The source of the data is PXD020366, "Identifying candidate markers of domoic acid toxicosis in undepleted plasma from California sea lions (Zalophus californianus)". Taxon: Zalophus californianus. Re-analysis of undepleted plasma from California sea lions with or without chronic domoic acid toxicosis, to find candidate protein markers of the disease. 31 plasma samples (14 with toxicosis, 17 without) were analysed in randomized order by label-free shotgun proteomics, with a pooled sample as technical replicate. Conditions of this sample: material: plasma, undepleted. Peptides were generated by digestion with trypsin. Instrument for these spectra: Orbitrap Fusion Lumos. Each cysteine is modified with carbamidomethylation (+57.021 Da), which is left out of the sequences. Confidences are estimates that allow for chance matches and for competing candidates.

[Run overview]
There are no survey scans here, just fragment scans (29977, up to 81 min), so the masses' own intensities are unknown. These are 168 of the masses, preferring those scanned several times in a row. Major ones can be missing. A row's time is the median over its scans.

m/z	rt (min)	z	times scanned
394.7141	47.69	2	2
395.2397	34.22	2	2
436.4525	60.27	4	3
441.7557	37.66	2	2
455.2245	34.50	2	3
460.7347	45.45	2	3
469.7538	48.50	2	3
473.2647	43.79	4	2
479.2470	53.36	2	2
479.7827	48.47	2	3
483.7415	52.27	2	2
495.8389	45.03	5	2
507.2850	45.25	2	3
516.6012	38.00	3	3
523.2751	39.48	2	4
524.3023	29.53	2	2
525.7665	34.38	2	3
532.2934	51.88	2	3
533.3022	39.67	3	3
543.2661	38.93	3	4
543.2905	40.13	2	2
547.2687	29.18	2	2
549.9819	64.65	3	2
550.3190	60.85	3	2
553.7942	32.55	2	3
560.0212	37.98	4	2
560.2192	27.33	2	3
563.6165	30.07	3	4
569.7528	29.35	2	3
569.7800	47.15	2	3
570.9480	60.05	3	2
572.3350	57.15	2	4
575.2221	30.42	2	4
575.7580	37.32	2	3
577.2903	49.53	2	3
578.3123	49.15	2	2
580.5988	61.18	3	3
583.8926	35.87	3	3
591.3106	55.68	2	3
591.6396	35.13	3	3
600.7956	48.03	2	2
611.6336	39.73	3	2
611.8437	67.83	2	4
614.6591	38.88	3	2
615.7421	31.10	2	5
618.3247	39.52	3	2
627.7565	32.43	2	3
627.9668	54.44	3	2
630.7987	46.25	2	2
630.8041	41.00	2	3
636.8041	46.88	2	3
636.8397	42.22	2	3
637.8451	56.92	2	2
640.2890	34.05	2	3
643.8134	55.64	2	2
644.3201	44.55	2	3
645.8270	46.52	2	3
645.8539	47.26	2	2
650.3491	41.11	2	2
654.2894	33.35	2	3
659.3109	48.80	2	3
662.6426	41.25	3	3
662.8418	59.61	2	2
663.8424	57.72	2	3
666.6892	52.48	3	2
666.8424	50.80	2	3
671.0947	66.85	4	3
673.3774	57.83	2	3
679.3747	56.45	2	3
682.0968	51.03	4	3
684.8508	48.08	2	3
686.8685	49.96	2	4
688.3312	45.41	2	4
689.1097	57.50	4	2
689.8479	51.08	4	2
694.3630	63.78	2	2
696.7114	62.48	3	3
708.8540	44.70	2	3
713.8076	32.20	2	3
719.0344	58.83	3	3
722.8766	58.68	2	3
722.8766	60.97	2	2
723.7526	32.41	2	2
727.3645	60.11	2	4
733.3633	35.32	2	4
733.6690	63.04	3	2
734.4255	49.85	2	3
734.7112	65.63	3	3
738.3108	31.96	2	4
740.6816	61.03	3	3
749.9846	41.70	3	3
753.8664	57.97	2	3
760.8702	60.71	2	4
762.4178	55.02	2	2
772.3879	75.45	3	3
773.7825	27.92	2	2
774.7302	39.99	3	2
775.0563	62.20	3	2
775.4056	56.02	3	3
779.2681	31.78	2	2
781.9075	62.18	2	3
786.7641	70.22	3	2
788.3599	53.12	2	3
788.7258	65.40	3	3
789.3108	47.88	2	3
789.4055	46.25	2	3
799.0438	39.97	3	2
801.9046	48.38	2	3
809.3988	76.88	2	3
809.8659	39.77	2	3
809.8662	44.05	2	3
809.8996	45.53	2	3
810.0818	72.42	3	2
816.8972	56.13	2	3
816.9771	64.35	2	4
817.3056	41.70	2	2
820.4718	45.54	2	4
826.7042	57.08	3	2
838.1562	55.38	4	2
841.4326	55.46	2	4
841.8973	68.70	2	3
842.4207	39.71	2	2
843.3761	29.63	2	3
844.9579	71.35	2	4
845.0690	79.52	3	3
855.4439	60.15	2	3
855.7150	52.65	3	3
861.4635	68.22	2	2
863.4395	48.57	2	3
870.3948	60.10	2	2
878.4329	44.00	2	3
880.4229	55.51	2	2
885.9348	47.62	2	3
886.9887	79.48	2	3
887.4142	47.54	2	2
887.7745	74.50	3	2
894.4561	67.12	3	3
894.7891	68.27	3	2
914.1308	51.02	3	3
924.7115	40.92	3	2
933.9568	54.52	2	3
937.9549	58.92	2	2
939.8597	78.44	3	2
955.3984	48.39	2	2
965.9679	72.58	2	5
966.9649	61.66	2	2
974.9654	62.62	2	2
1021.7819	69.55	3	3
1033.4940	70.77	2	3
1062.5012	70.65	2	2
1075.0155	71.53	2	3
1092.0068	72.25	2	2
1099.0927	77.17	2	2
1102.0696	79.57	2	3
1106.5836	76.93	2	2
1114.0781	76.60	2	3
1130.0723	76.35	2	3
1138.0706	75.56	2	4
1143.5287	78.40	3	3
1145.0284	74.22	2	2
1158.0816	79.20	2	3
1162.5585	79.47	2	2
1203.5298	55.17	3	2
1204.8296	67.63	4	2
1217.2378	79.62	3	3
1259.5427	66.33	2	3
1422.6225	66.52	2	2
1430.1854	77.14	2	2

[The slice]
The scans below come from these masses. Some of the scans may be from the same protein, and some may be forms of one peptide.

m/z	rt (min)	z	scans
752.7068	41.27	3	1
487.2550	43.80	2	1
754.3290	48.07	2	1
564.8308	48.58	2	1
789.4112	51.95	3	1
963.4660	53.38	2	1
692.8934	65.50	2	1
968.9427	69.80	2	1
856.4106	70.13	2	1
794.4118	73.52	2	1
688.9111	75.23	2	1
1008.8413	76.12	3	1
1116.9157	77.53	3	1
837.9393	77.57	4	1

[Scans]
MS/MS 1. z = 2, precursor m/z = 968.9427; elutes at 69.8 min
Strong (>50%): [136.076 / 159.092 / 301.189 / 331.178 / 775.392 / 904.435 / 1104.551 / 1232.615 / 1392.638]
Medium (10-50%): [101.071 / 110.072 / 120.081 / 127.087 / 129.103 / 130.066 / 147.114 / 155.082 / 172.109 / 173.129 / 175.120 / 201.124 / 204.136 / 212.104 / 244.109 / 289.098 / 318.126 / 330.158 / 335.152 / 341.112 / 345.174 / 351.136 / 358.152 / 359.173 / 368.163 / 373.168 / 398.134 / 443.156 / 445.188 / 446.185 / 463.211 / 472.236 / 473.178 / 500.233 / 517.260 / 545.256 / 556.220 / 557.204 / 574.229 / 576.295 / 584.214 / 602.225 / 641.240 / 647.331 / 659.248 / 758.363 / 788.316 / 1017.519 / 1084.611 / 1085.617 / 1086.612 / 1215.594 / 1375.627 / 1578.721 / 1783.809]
Marked peaks: 175.120 [y1 +R] | 335.152 [y2 +C] | 463.211 [y3 +Q] | 576.295 [y4 +L] | 647.331 [y5 +A] | 775.392 [y6 +Q] | 904.435 [y7 +E] | 1017.519 [y8 +L] | 1104.551 [y9 +S] | 1232.615 [y10 +Q] | 1392.638 [y11 +C] | 1578.721 [y12 +W] | 155.082 [b2 +GP] | 212.104 [b3 +G] | 359.173 [b4 +F] | 545.256 [b5 +W] | 318.126 [y2-NH3] | 446.185 [y3-NH3] | 758.363 [y6-NH3] | 1215.594 [y10-NH3] | 1375.627 [y11-NH3] | 127.087 [a2] | 331.178 [a4] | 517.260 [a5] | 173.129 [internal SL-CO] | 201.124 [internal SL] | 289.098 [internal CQ] | 101.071 [Q immonium] | 120.081 [F immonium] | 159.092 [W immonium]
First choice: GPGFWCQSLEQALQCR, probability 99%
From: Pulmonary surfactant-associated protein B (SFTPB, A0A6J2FIS9)

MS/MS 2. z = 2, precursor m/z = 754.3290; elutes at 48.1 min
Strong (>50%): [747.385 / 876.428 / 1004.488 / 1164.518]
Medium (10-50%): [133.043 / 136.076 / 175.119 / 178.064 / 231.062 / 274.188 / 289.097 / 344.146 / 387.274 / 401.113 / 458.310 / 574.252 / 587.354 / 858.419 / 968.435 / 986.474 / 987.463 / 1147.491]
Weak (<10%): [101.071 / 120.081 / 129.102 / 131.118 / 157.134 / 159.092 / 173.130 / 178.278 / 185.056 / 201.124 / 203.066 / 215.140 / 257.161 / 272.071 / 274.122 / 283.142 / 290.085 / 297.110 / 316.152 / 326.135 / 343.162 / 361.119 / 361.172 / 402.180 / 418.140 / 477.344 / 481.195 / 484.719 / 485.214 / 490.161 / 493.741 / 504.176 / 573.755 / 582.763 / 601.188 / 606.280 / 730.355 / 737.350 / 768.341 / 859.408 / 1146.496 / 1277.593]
Marked peaks: 175.119 [y1 +R] | 274.188 [y2 +V] | 387.274 [y3 +I] | 458.310 [y4 +A] | 587.354 [y5 +E] | 747.385 [y6 +C] | 876.428 [y7 +E] | 1004.488 [y8 +Q] | 1164.518 [y9 +C] | 582.763 [y9 2+] | 1277.593 [y10 +L] | 231.062 [b2 +DD] | 344.146 [b3 +L] | 504.176 [b4 +C] | 257.161 [y2-NH3] | 730.355 [y6-NH3] | 858.419 [y7-H2O] | 859.408 [y7-NH3] | 986.474 [y8-H2O] | 987.463 [y8-NH3] | 493.741 [y8-H2O 2+] | 1147.491 [y9-NH3] | 573.755 [y9-H2O 2+] | 574.252 [y9-NH3 2+] | 326.135 [b3-H2O] | 203.066 [a2] | 316.152 [a3] | 274.122 [internal LC] | 289.097 [internal CQ] | 361.119 [internal CEA] | 402.180 [internal LCQ] | 418.140 [internal CQE] | 490.161 [internal ECEA] | 101.071 [Q immonium] | 133.043 [C(cam) immonium]
First choice: DDLCQECEAIVR, probability 99%
From: Pulmonary surfactant-associated protein B (SFTPB, A0A6J2FIS9)

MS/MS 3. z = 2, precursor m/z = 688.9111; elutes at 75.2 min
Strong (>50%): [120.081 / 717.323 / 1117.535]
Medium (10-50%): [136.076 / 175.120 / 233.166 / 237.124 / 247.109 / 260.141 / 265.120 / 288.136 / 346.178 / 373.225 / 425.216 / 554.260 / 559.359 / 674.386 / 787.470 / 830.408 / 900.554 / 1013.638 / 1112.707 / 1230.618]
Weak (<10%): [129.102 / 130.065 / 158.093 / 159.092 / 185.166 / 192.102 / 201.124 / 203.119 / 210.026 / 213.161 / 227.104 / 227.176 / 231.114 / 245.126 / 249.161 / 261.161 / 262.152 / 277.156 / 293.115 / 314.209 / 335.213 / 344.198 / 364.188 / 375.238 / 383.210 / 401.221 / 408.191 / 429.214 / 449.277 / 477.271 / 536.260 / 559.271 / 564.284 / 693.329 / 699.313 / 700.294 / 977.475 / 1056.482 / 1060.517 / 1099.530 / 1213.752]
Marked peaks: 175.120 [y1 +R] | 262.152 [y2 +S] | 375.238 [y3 +L] | 559.359 [y5 +AL] | 674.386 [y6 +D] | 787.470 [y7 +L] | 900.554 [y8 +L] | 1013.638 [y9 +L] | 1112.707 [y10 +V] | 1213.752 [y11 +T] | 265.120 [b2 +YT] | 364.188 [b3 +V] | 477.271 [b4 +L] | 158.093 [y1-NH3] | 245.126 [y2-NH3] | 247.109 [b2-H2O] | 346.178 [b3-H2O] | 237.124 [a2] | 449.277 [a4] | 314.209 [internal TVL] | 136.076 [Y immonium]
First choice: YTVLLLDALLSR, probability 99%
From: Pulmonary surfactant-associated protein B (SFTPB, A0A6J2FIS9)

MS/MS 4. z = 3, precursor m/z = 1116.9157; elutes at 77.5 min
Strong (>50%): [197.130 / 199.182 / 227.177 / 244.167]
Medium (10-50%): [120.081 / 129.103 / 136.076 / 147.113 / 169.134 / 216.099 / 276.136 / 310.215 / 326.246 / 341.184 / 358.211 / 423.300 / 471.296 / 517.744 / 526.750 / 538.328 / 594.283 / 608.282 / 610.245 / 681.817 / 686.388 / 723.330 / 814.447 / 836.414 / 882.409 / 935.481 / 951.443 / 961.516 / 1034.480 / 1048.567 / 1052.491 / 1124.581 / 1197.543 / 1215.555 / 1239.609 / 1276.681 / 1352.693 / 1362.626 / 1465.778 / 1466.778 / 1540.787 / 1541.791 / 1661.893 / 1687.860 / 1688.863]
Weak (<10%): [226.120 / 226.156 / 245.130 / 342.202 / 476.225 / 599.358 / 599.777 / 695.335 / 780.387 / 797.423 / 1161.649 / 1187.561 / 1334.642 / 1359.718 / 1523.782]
Marked peaks: 147.113 [y1 +K] | 244.167 [y2 +P] | 358.211 [y3 +N] | 471.296 [y4 +I] | 599.358 [y5 +Q] | 686.388 [y6 +S] | 814.447 [y7 +Q] | 961.516 [y8 +F] | 1124.581 [y9 +Y] | 1239.609 [y10 +D] | 1352.693 [y11 +I] | 1465.778 [y12 +L] | 1661.893 [y14 +PV] | 227.177 [b2 +LL] | 326.246 [b3 +V] | 423.300 [b4 +P] | 935.481 [b8] | 1048.567 [b9 +L] | 1161.649 [b10 +L] | 1276.681 [b11 +D] | 1540.787 [b13 +TY] | 1687.860 [b14 +F] | 129.103 [y1-H2O] | 226.156 [y2-H2O] | 341.184 [y3-NH3] | 797.423 [y7-NH3] | 1359.718 [b12-H2O] | 199.182 [a2] | 169.134 [internal VP-CO] | 197.130 [internal VP] | 216.099 [internal QS] | 226.120 [internal PQ] | 245.130 [internal FP] | 276.136 [internal FQ] | 310.215 [internal LVP] | 342.202 [internal LLD] | 538.328 [internal PVLID] | 610.245 [internal PQCSH] | 723.330 [internal PQCSHL] | 120.081 [F immonium] | 136.076 [Y immonium] | 1466.778 [y12 isotope] | 1541.791 [b13 isotope] | 1688.863 [b14 isotope]
First choice: LLVPQCSHLLDTYFPVLIDYFQSQINPK, probability 99%
From: Pulmonary surfactant-associated protein B (SFTPB, A0A6J2FIS9)

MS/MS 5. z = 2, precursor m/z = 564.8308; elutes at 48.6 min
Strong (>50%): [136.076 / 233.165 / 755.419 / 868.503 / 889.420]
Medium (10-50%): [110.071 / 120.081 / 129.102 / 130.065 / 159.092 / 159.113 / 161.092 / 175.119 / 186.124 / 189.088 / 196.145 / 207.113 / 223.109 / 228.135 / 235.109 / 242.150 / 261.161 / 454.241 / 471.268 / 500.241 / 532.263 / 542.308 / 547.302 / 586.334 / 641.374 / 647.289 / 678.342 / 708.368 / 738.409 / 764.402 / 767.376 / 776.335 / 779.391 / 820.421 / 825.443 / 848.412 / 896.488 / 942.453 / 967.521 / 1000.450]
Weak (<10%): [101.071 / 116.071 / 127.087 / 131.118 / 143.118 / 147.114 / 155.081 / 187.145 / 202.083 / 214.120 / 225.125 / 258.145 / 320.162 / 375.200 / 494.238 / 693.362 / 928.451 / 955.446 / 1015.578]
Marked peaks: 175.119 [y1 +R] | 471.268 [y4 +PQA] | 542.308 [y5 +A] | 641.374 [y6 +V] | 755.419 [y7 +N] | 868.503 [y8 +I] | 1015.578 [y9 +F] | 261.161 [b2 +IF] | 454.241 [y4-NH3] | 233.165 [a2] | 101.071 [Q immonium] | 120.081 [F immonium]
First choice: IFINVAPQAR, probability 99%
From: A disintegrin and metalloproteinase with thrombospondin motifs 13 isoform X1 (ADAMTS13, A0A6J2EMJ7)

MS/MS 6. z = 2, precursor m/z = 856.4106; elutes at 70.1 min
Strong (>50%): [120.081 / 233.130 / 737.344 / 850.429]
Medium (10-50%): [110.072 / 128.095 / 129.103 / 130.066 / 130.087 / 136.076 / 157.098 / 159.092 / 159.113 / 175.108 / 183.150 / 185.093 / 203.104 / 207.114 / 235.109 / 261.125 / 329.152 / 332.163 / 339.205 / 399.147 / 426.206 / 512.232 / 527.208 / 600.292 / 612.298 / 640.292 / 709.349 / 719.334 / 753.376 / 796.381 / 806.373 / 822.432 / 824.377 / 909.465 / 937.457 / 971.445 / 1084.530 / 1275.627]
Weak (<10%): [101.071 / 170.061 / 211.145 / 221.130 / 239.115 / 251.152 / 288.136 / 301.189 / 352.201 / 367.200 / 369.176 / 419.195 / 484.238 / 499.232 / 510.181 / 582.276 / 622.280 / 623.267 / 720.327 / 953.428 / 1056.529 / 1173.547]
Marked peaks: 329.152 [y2 +YF] | 426.206 [y3 +P] | 1275.627 [y10] | 203.104 [b2 +TT] | 1173.547 [b10] | 185.093 [b2-H2O] | 332.163 [b3-H2O] | 419.195 [b4-H2O] | 175.108 [a2] | 339.205 [internal PLQ] | 352.201 [internal THI] | 399.147 [internal CTH] | 512.232 [internal CTHI] | 527.208 [internal QCTH] | 737.344 [internal PLQCTH] | 101.071 [Q immonium] | 110.072 [H immonium] | 120.081 [F immonium] | 136.076 [Y immonium]
First choice: TTFSPLQCTHIPYF, probability 90%
From: Pulmonary surfactant-associated protein B (SFTPB, A0A6J2FIS9)

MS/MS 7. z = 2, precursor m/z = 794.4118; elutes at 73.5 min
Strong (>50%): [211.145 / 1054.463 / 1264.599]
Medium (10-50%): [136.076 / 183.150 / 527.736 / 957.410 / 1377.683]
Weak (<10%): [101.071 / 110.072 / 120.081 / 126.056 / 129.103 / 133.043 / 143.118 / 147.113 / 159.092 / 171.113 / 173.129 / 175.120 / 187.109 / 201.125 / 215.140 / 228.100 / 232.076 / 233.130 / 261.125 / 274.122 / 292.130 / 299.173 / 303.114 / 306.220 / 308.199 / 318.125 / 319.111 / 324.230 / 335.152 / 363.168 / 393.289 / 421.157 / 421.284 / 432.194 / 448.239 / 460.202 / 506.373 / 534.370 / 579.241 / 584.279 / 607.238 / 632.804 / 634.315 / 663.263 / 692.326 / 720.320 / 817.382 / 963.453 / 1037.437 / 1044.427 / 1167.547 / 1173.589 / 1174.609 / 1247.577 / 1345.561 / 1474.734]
Marked peaks: 175.120 [y1 +R] | 335.152 [y2 +C] | 448.239 [y3 +L] | 634.315 [y4 +W] | 957.410 [y6 +YC] | 1054.463 [y7 +P] | 527.736 [y7 2+] | 1167.547 [y8 +L] | 584.279 [y8 2+] | 1264.599 [y9 +P] | 632.804 [y9 2+] | 1377.683 [y10 +I] | 1474.734 [y11 +P] | 211.145 [b2 +LP] | 324.230 [b3 +I] | 421.284 [b4 +P] | 534.370 [b5 +L] | 318.125 [y2-NH3] | 1037.437 [y7-NH3] | 1247.577 [y9-NH3] | 306.220 [b3-H2O] | 183.150 [a2] | 393.289 [a4] | 506.373 [a5] | 233.130 [internal PY-CO] | 261.125 [internal PY] | 274.122 [internal LC] | 308.199 [internal PIP] | 421.157 [internal PYC] | 460.202 [internal CWL] | 607.238 [internal PYCW] | 720.320 [internal PYCWL] | 133.043 [C(cam) immonium] | 136.076 [Y immonium] | 159.092 [W immonium]
First choice: LPIPLPYCWLCR, probability 99%
From: Pulmonary surfactant-associated protein B (SFTPB, A0A6J2FIS9)

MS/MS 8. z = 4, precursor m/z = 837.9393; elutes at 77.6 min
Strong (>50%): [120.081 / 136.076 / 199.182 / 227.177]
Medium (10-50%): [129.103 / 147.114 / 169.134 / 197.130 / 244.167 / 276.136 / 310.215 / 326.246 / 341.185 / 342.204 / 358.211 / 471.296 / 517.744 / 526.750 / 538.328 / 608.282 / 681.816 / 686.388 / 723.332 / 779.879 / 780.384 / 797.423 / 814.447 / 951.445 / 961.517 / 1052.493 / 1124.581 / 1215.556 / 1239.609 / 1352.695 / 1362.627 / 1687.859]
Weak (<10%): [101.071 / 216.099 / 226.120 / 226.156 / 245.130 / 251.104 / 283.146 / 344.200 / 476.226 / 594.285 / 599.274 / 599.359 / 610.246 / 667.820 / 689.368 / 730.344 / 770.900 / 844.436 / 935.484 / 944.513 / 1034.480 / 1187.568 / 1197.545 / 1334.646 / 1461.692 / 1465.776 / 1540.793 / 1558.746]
Same neutral mass as scan 4, at another charge and at about the same time. Shared peaks include scan 4's y5, y6, y7, y8, y9, y10, y11 and y12.
Marked peaks: 147.114 [y1 +K] | 244.167 [y2 +P] | 358.211 [y3 +N] | 471.296 [y4 +I] | 599.359 [y5 +Q] | 686.388 [y6 +S] | 814.447 [y7 +Q] | 961.517 [y8 +F] | 1124.581 [y9 +Y] | 1239.609 [y10 +D] | 1352.695 [y11 +I] | 1465.776 [y12 +L] | 227.177 [b2 +LL] | 326.246 [b3 +V] | 935.484 [b8] | 689.368 [b12 2+] | 1540.793 [b13 +Y] | 770.900 [b13 2+] | 1687.859 [b14 +F] | 844.436 [b14 2+] | 129.103 [y1-H2O] | 226.156 [y2-H2O] | 341.185 [y3-NH3] | 797.423 [y7-NH3] | 199.182 [a2] | 169.134 [internal VP-CO] | 197.130 [internal VP] | 216.099 [internal QS] | 226.120 [internal PQ] | 245.130 [internal FP] | 276.136 [internal FQ] | 310.215 [internal LVP] | 342.204 [internal LLD] | 344.200 [internal FPV] | 538.328 [internal PVLID] | 610.246 [internal PQCSH] | 723.332 [internal PQCSHL] | 101.071 [Q immonium] | 120.081 [F immonium] | 136.076 [Y immonium]
First choice: LLVPQCSHLLDTYFPVLIDYFQSQINPK, probability 99%
From: Pulmonary surfactant-associated protein B (SFTPB, A0A6J2FIS9)

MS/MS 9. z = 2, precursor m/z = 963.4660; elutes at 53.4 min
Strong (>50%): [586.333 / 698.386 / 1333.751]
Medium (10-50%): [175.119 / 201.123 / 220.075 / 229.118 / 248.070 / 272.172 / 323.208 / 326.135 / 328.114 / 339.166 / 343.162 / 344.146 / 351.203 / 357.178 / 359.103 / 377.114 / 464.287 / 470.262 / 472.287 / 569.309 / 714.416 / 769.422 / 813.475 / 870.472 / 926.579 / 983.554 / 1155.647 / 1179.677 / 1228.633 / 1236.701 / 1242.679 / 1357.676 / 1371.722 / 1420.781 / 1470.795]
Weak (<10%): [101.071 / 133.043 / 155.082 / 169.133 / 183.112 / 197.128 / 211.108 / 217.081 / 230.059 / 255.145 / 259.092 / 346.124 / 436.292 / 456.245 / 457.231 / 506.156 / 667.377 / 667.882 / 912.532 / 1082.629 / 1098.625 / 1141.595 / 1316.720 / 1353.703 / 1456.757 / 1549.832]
Marked peaks: 175.119 [y1 +R] | 272.172 [y2 +P] | 472.287 [y4 +SL] | 698.386 [y6 +PE] | 769.422 [y7 +A] | 870.472 [y8 +T] | 983.554 [y9 +L] | 1082.629 [y10 +V] | 1179.677 [y11 +P] | 1236.701 [y12 +G] | 1333.751 [y13 +P] | 667.377 [y13 2+] | 1420.781 [y14 +S] | 1549.832 [y15 +E] | 248.070 [b2 +CS] | 377.114 [b3 +E] | 506.156 [b4 +E] | 255.145 [y2-NH3] | 1316.720 [y13-NH3] | 230.059 [b2-H2O] | 359.103 [b3-H2O] | 133.043 [a1] | 220.075 [a2] | 155.082 [internal PG] | 169.133 [internal PV-CO] | 183.112 [internal SL-H2O] | 197.128 [internal PV] | 201.123 [internal SL] | 217.081 [internal SE] | 259.092 [internal EE] | 328.114 [internal SEE-H2O] | 339.166 [internal SPGP] | 346.124 [internal SEE] | 351.203 [internal PGPV] | 464.287 [internal PGPVL] | 667.882 [y13 2+ isotope]
First choice: CSEESPGPVLTAPESLPR, probability 99%
From: Pulmonary surfactant-associated protein B (SFTPB, A0A6J2FIS9)

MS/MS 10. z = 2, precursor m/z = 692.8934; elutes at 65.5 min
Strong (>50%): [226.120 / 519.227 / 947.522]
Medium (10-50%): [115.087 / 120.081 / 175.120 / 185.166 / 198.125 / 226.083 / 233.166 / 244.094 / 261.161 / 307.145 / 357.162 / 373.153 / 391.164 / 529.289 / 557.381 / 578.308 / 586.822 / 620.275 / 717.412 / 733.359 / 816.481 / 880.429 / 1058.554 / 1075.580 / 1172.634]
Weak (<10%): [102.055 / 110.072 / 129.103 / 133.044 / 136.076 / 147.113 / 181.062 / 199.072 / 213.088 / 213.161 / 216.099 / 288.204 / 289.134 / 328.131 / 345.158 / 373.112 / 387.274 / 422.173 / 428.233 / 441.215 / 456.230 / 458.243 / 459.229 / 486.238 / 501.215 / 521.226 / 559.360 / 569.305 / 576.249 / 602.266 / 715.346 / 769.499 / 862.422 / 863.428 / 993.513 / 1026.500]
Marked peaks: 175.120 [y1 +R] | 288.204 [y2 +L] | 387.274 [y3 +V] | 557.381 [y5 +GL] | 717.412 [y6 +C] | 816.481 [y7 +V] | 947.522 [y8 +M] | 1075.580 [y9 +Q] | 1172.634 [y10 +P] | 586.822 [y10 2+] | 213.161 [b2 +VL] | 1058.554 [y9-NH3] | 578.308 [y10-NH3 2+] | 185.166 [a2] | 198.125 [internal PQ-CO] | 226.120 [internal PQ] | 357.162 [internal PQM] | 456.230 [internal PQMV] | 133.044 [C(cam) immonium]
First choice: VLPQMVCGLVLR, probability 99%
From: Pulmonary surfactant-associated protein B (SFTPB, A0A6J2FIS9)
Likely also present: ENFLFLTPDCK (2+, m/z 692.34): 147.113 [y1] | 244.094 [b2] | 307.145 [y2] | 391.164 [b3] | 422.173 [y3] | 519.227 [y4] | 620.275 [y5] | 733.359 [y6] | 880.429 [y7] | 993.513 [y8]

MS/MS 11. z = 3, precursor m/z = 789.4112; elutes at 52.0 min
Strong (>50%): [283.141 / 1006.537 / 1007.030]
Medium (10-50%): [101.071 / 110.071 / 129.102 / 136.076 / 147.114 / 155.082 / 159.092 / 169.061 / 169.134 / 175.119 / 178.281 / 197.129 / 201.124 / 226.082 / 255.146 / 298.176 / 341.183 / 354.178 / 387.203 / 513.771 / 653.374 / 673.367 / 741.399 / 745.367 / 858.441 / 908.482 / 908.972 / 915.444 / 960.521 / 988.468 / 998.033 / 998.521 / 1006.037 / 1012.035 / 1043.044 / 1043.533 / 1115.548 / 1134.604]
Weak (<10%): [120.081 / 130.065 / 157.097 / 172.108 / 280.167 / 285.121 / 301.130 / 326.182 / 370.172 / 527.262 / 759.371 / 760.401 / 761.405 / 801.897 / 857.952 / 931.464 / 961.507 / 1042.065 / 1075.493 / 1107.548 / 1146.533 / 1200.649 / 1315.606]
Marked peaks: no ion series assigned
First choice: no confident match

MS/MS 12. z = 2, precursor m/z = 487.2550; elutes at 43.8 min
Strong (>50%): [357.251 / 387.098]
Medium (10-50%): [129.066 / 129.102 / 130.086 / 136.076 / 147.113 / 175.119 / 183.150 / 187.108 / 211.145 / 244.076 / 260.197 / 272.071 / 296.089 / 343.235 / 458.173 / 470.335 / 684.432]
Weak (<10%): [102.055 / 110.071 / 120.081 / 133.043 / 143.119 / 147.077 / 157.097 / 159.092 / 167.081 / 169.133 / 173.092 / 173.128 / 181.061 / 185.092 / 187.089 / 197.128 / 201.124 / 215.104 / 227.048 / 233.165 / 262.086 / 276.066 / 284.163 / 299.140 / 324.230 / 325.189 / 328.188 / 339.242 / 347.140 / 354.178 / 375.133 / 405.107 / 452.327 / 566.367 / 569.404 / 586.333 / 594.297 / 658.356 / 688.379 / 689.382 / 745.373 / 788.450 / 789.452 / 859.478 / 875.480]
Marked peaks: 147.113 [y1 +K] | 260.197 [y2 +L] | 357.251 [y3 +P] | 470.335 [y4 +L] | 569.404 [y5 +V] | 684.432 [y6 +D] | 405.107 [b3 +ECD] | 129.102 [y1-H2O] | 130.086 [y1-NH3] | 339.242 [y3-H2O] | 452.327 [y4-H2O] | 272.071 [b2-H2O] | 387.098 [b3-H2O] | 102.055 [a1] | 262.086 [a2] | 183.150 [internal LP-CO] | 187.108 [internal DV-CO] | 211.145 [internal LP] | 215.104 [internal DV] | 276.066 [internal CD] | 324.230 [internal LPL] | 328.188 [internal DVL] | 375.133 [internal CDV] | 133.043 [C(cam) immonium]
First choice: ECDVLPLK, probability 99%
From: Pulmonary surfactant-associated protein B (SFTPB, A0A6J2FIS9)

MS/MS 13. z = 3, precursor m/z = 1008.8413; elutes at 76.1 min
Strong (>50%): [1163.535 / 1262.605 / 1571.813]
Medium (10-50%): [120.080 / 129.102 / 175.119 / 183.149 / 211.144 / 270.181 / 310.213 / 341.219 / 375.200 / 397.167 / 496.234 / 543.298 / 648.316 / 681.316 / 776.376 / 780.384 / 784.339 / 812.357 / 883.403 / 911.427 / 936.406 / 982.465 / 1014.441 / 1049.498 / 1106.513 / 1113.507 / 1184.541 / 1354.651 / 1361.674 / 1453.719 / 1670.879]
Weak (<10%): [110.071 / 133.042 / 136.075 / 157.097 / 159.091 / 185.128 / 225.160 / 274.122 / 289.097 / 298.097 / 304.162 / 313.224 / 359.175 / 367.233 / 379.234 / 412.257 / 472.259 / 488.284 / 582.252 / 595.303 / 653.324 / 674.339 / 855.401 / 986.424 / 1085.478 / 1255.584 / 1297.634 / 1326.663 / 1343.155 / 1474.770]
Marked peaks: 175.119 [y1 +R] | 304.162 [y2 +E] | 375.200 [y3 +A] | 488.284 [y4 +L] | 648.316 [y5 +C] | 776.376 [y6 +Q] | 936.406 [y7 +C] | 1049.498 [y8 +I] | 1106.513 [y9 +G] | 1163.535 [y10 +G] | 1262.605 [y11 +V] | 1361.674 [y12 +V] | 1474.770 [y13 +L] | 1571.813 [y14 +P] | 1670.879 [y15 +V] | 157.097 [b2 +GV] | 270.181 [b3 +L] | 341.219 [b4 +A] | 472.259 [b5 +M] | 543.298 [b6 +A] | 674.339 [b7 +M] | 1255.584 [b12] | 1354.651 [b13 +V] | 1453.719 [b14 +V] | 129.102 [a2] | 313.224 [a4] | 183.149 [internal PL-CO] | 185.128 [internal LA] | 211.144 [internal PL] | 274.122 [internal IC] | 289.097 [internal CQ] | 298.097 [internal CH] | 310.213 [internal VPL] | 397.167 [internal VCH] | 496.234 [internal VCHV] | 110.071 [H immonium] | 133.042 [C(cam) immonium]
First choice: GVLAMAMGQVCHVVPLVVGGICQCLAER, probability 99%
From: Pulmonary surfactant-associated protein B (SFTPB, A0A6J2FIS9)

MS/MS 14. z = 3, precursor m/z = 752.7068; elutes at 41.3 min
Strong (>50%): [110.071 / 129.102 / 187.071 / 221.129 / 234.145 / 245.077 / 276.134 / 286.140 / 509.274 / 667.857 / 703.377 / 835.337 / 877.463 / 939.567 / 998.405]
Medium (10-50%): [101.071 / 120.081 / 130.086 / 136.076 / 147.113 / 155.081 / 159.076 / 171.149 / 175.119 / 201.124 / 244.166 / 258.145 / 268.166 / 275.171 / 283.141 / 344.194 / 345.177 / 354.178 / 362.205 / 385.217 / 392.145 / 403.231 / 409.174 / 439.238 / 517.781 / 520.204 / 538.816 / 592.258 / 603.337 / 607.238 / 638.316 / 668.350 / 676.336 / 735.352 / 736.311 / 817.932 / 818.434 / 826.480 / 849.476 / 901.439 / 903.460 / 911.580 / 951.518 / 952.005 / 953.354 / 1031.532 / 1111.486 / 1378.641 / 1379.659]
Marked peaks: 175.119 [y1 +R] | 592.258 [y4 +EQC] | 835.337 [y7 +GAD] | 998.405 [y8 +Y] | 1111.486 [y9 +L] | 1378.641 [y12 +PGL] | 877.463 [b9] | 439.238 [b9 2+] | 1031.532 [b11 +PG] | 849.476 [a9] | 101.071 [Q immonium] | 136.076 [Y immonium]
First choice: AAGRPPQAQPGLLYGADEQCR selected as M+1, probability 90%
From: A disintegrin and metalloproteinase with thrombospondin motifs 13 isoform X1 (ADAMTS13, A0A6J2EMJ7)

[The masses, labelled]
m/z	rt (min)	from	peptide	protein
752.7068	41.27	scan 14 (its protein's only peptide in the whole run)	AAGRPPQAQPGLLYGADEQCR selected as M+1	ADAMTS13 (rests on one peptide)
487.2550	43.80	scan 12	ECDVLPLK	SFTPB
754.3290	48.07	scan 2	DDLCQECEAIVR	SFTPB
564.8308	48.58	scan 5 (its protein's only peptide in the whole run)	IFINVAPQAR	ADAMTS13 (rests on one peptide)
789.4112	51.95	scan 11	unlabelled	-
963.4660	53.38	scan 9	CSEESPGPVLTAPESLPR	SFTPB
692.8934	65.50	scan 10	VLPQMVCGLVLR	SFTPB
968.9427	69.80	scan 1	GPGFWCQSLEQALQCR	SFTPB
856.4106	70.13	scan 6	TTFSPLQCTHIPYF	SFTPB
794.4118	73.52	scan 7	LPIPLPYCWLCR	SFTPB
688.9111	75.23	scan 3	YTVLLLDALLSR	SFTPB
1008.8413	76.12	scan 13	GVLAMAMGQVCHVVPLVVGGICQCLAER	SFTPB
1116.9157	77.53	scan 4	LLVPQCSHLLDTYFPVLIDYFQSQINPK	SFTPB
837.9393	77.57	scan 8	LLVPQCSHLLDTYFPVLIDYFQSQINPK	SFTPB

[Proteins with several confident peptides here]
- Scans 1, 2, 3, 4, 6, 7, 8, 9, 10, 12 and 13: 10 peptides of Pulmonary surfactant-associated protein B (SFTPB, A0A6J2FIS9). These scans cover residues 34-49, 65-76, 98-133, 180-191, 204-273 and 351-364 of its 364 residues.
- Scans 5 and 14: 2 peptides of A disintegrin and metalloproteinase with thrombospondin motifs 13 isoform X1 (ADAMTS13, A0A6J2EMJ7). These scans cover residues 458-478 and 1424-1433 of its 1514 residues.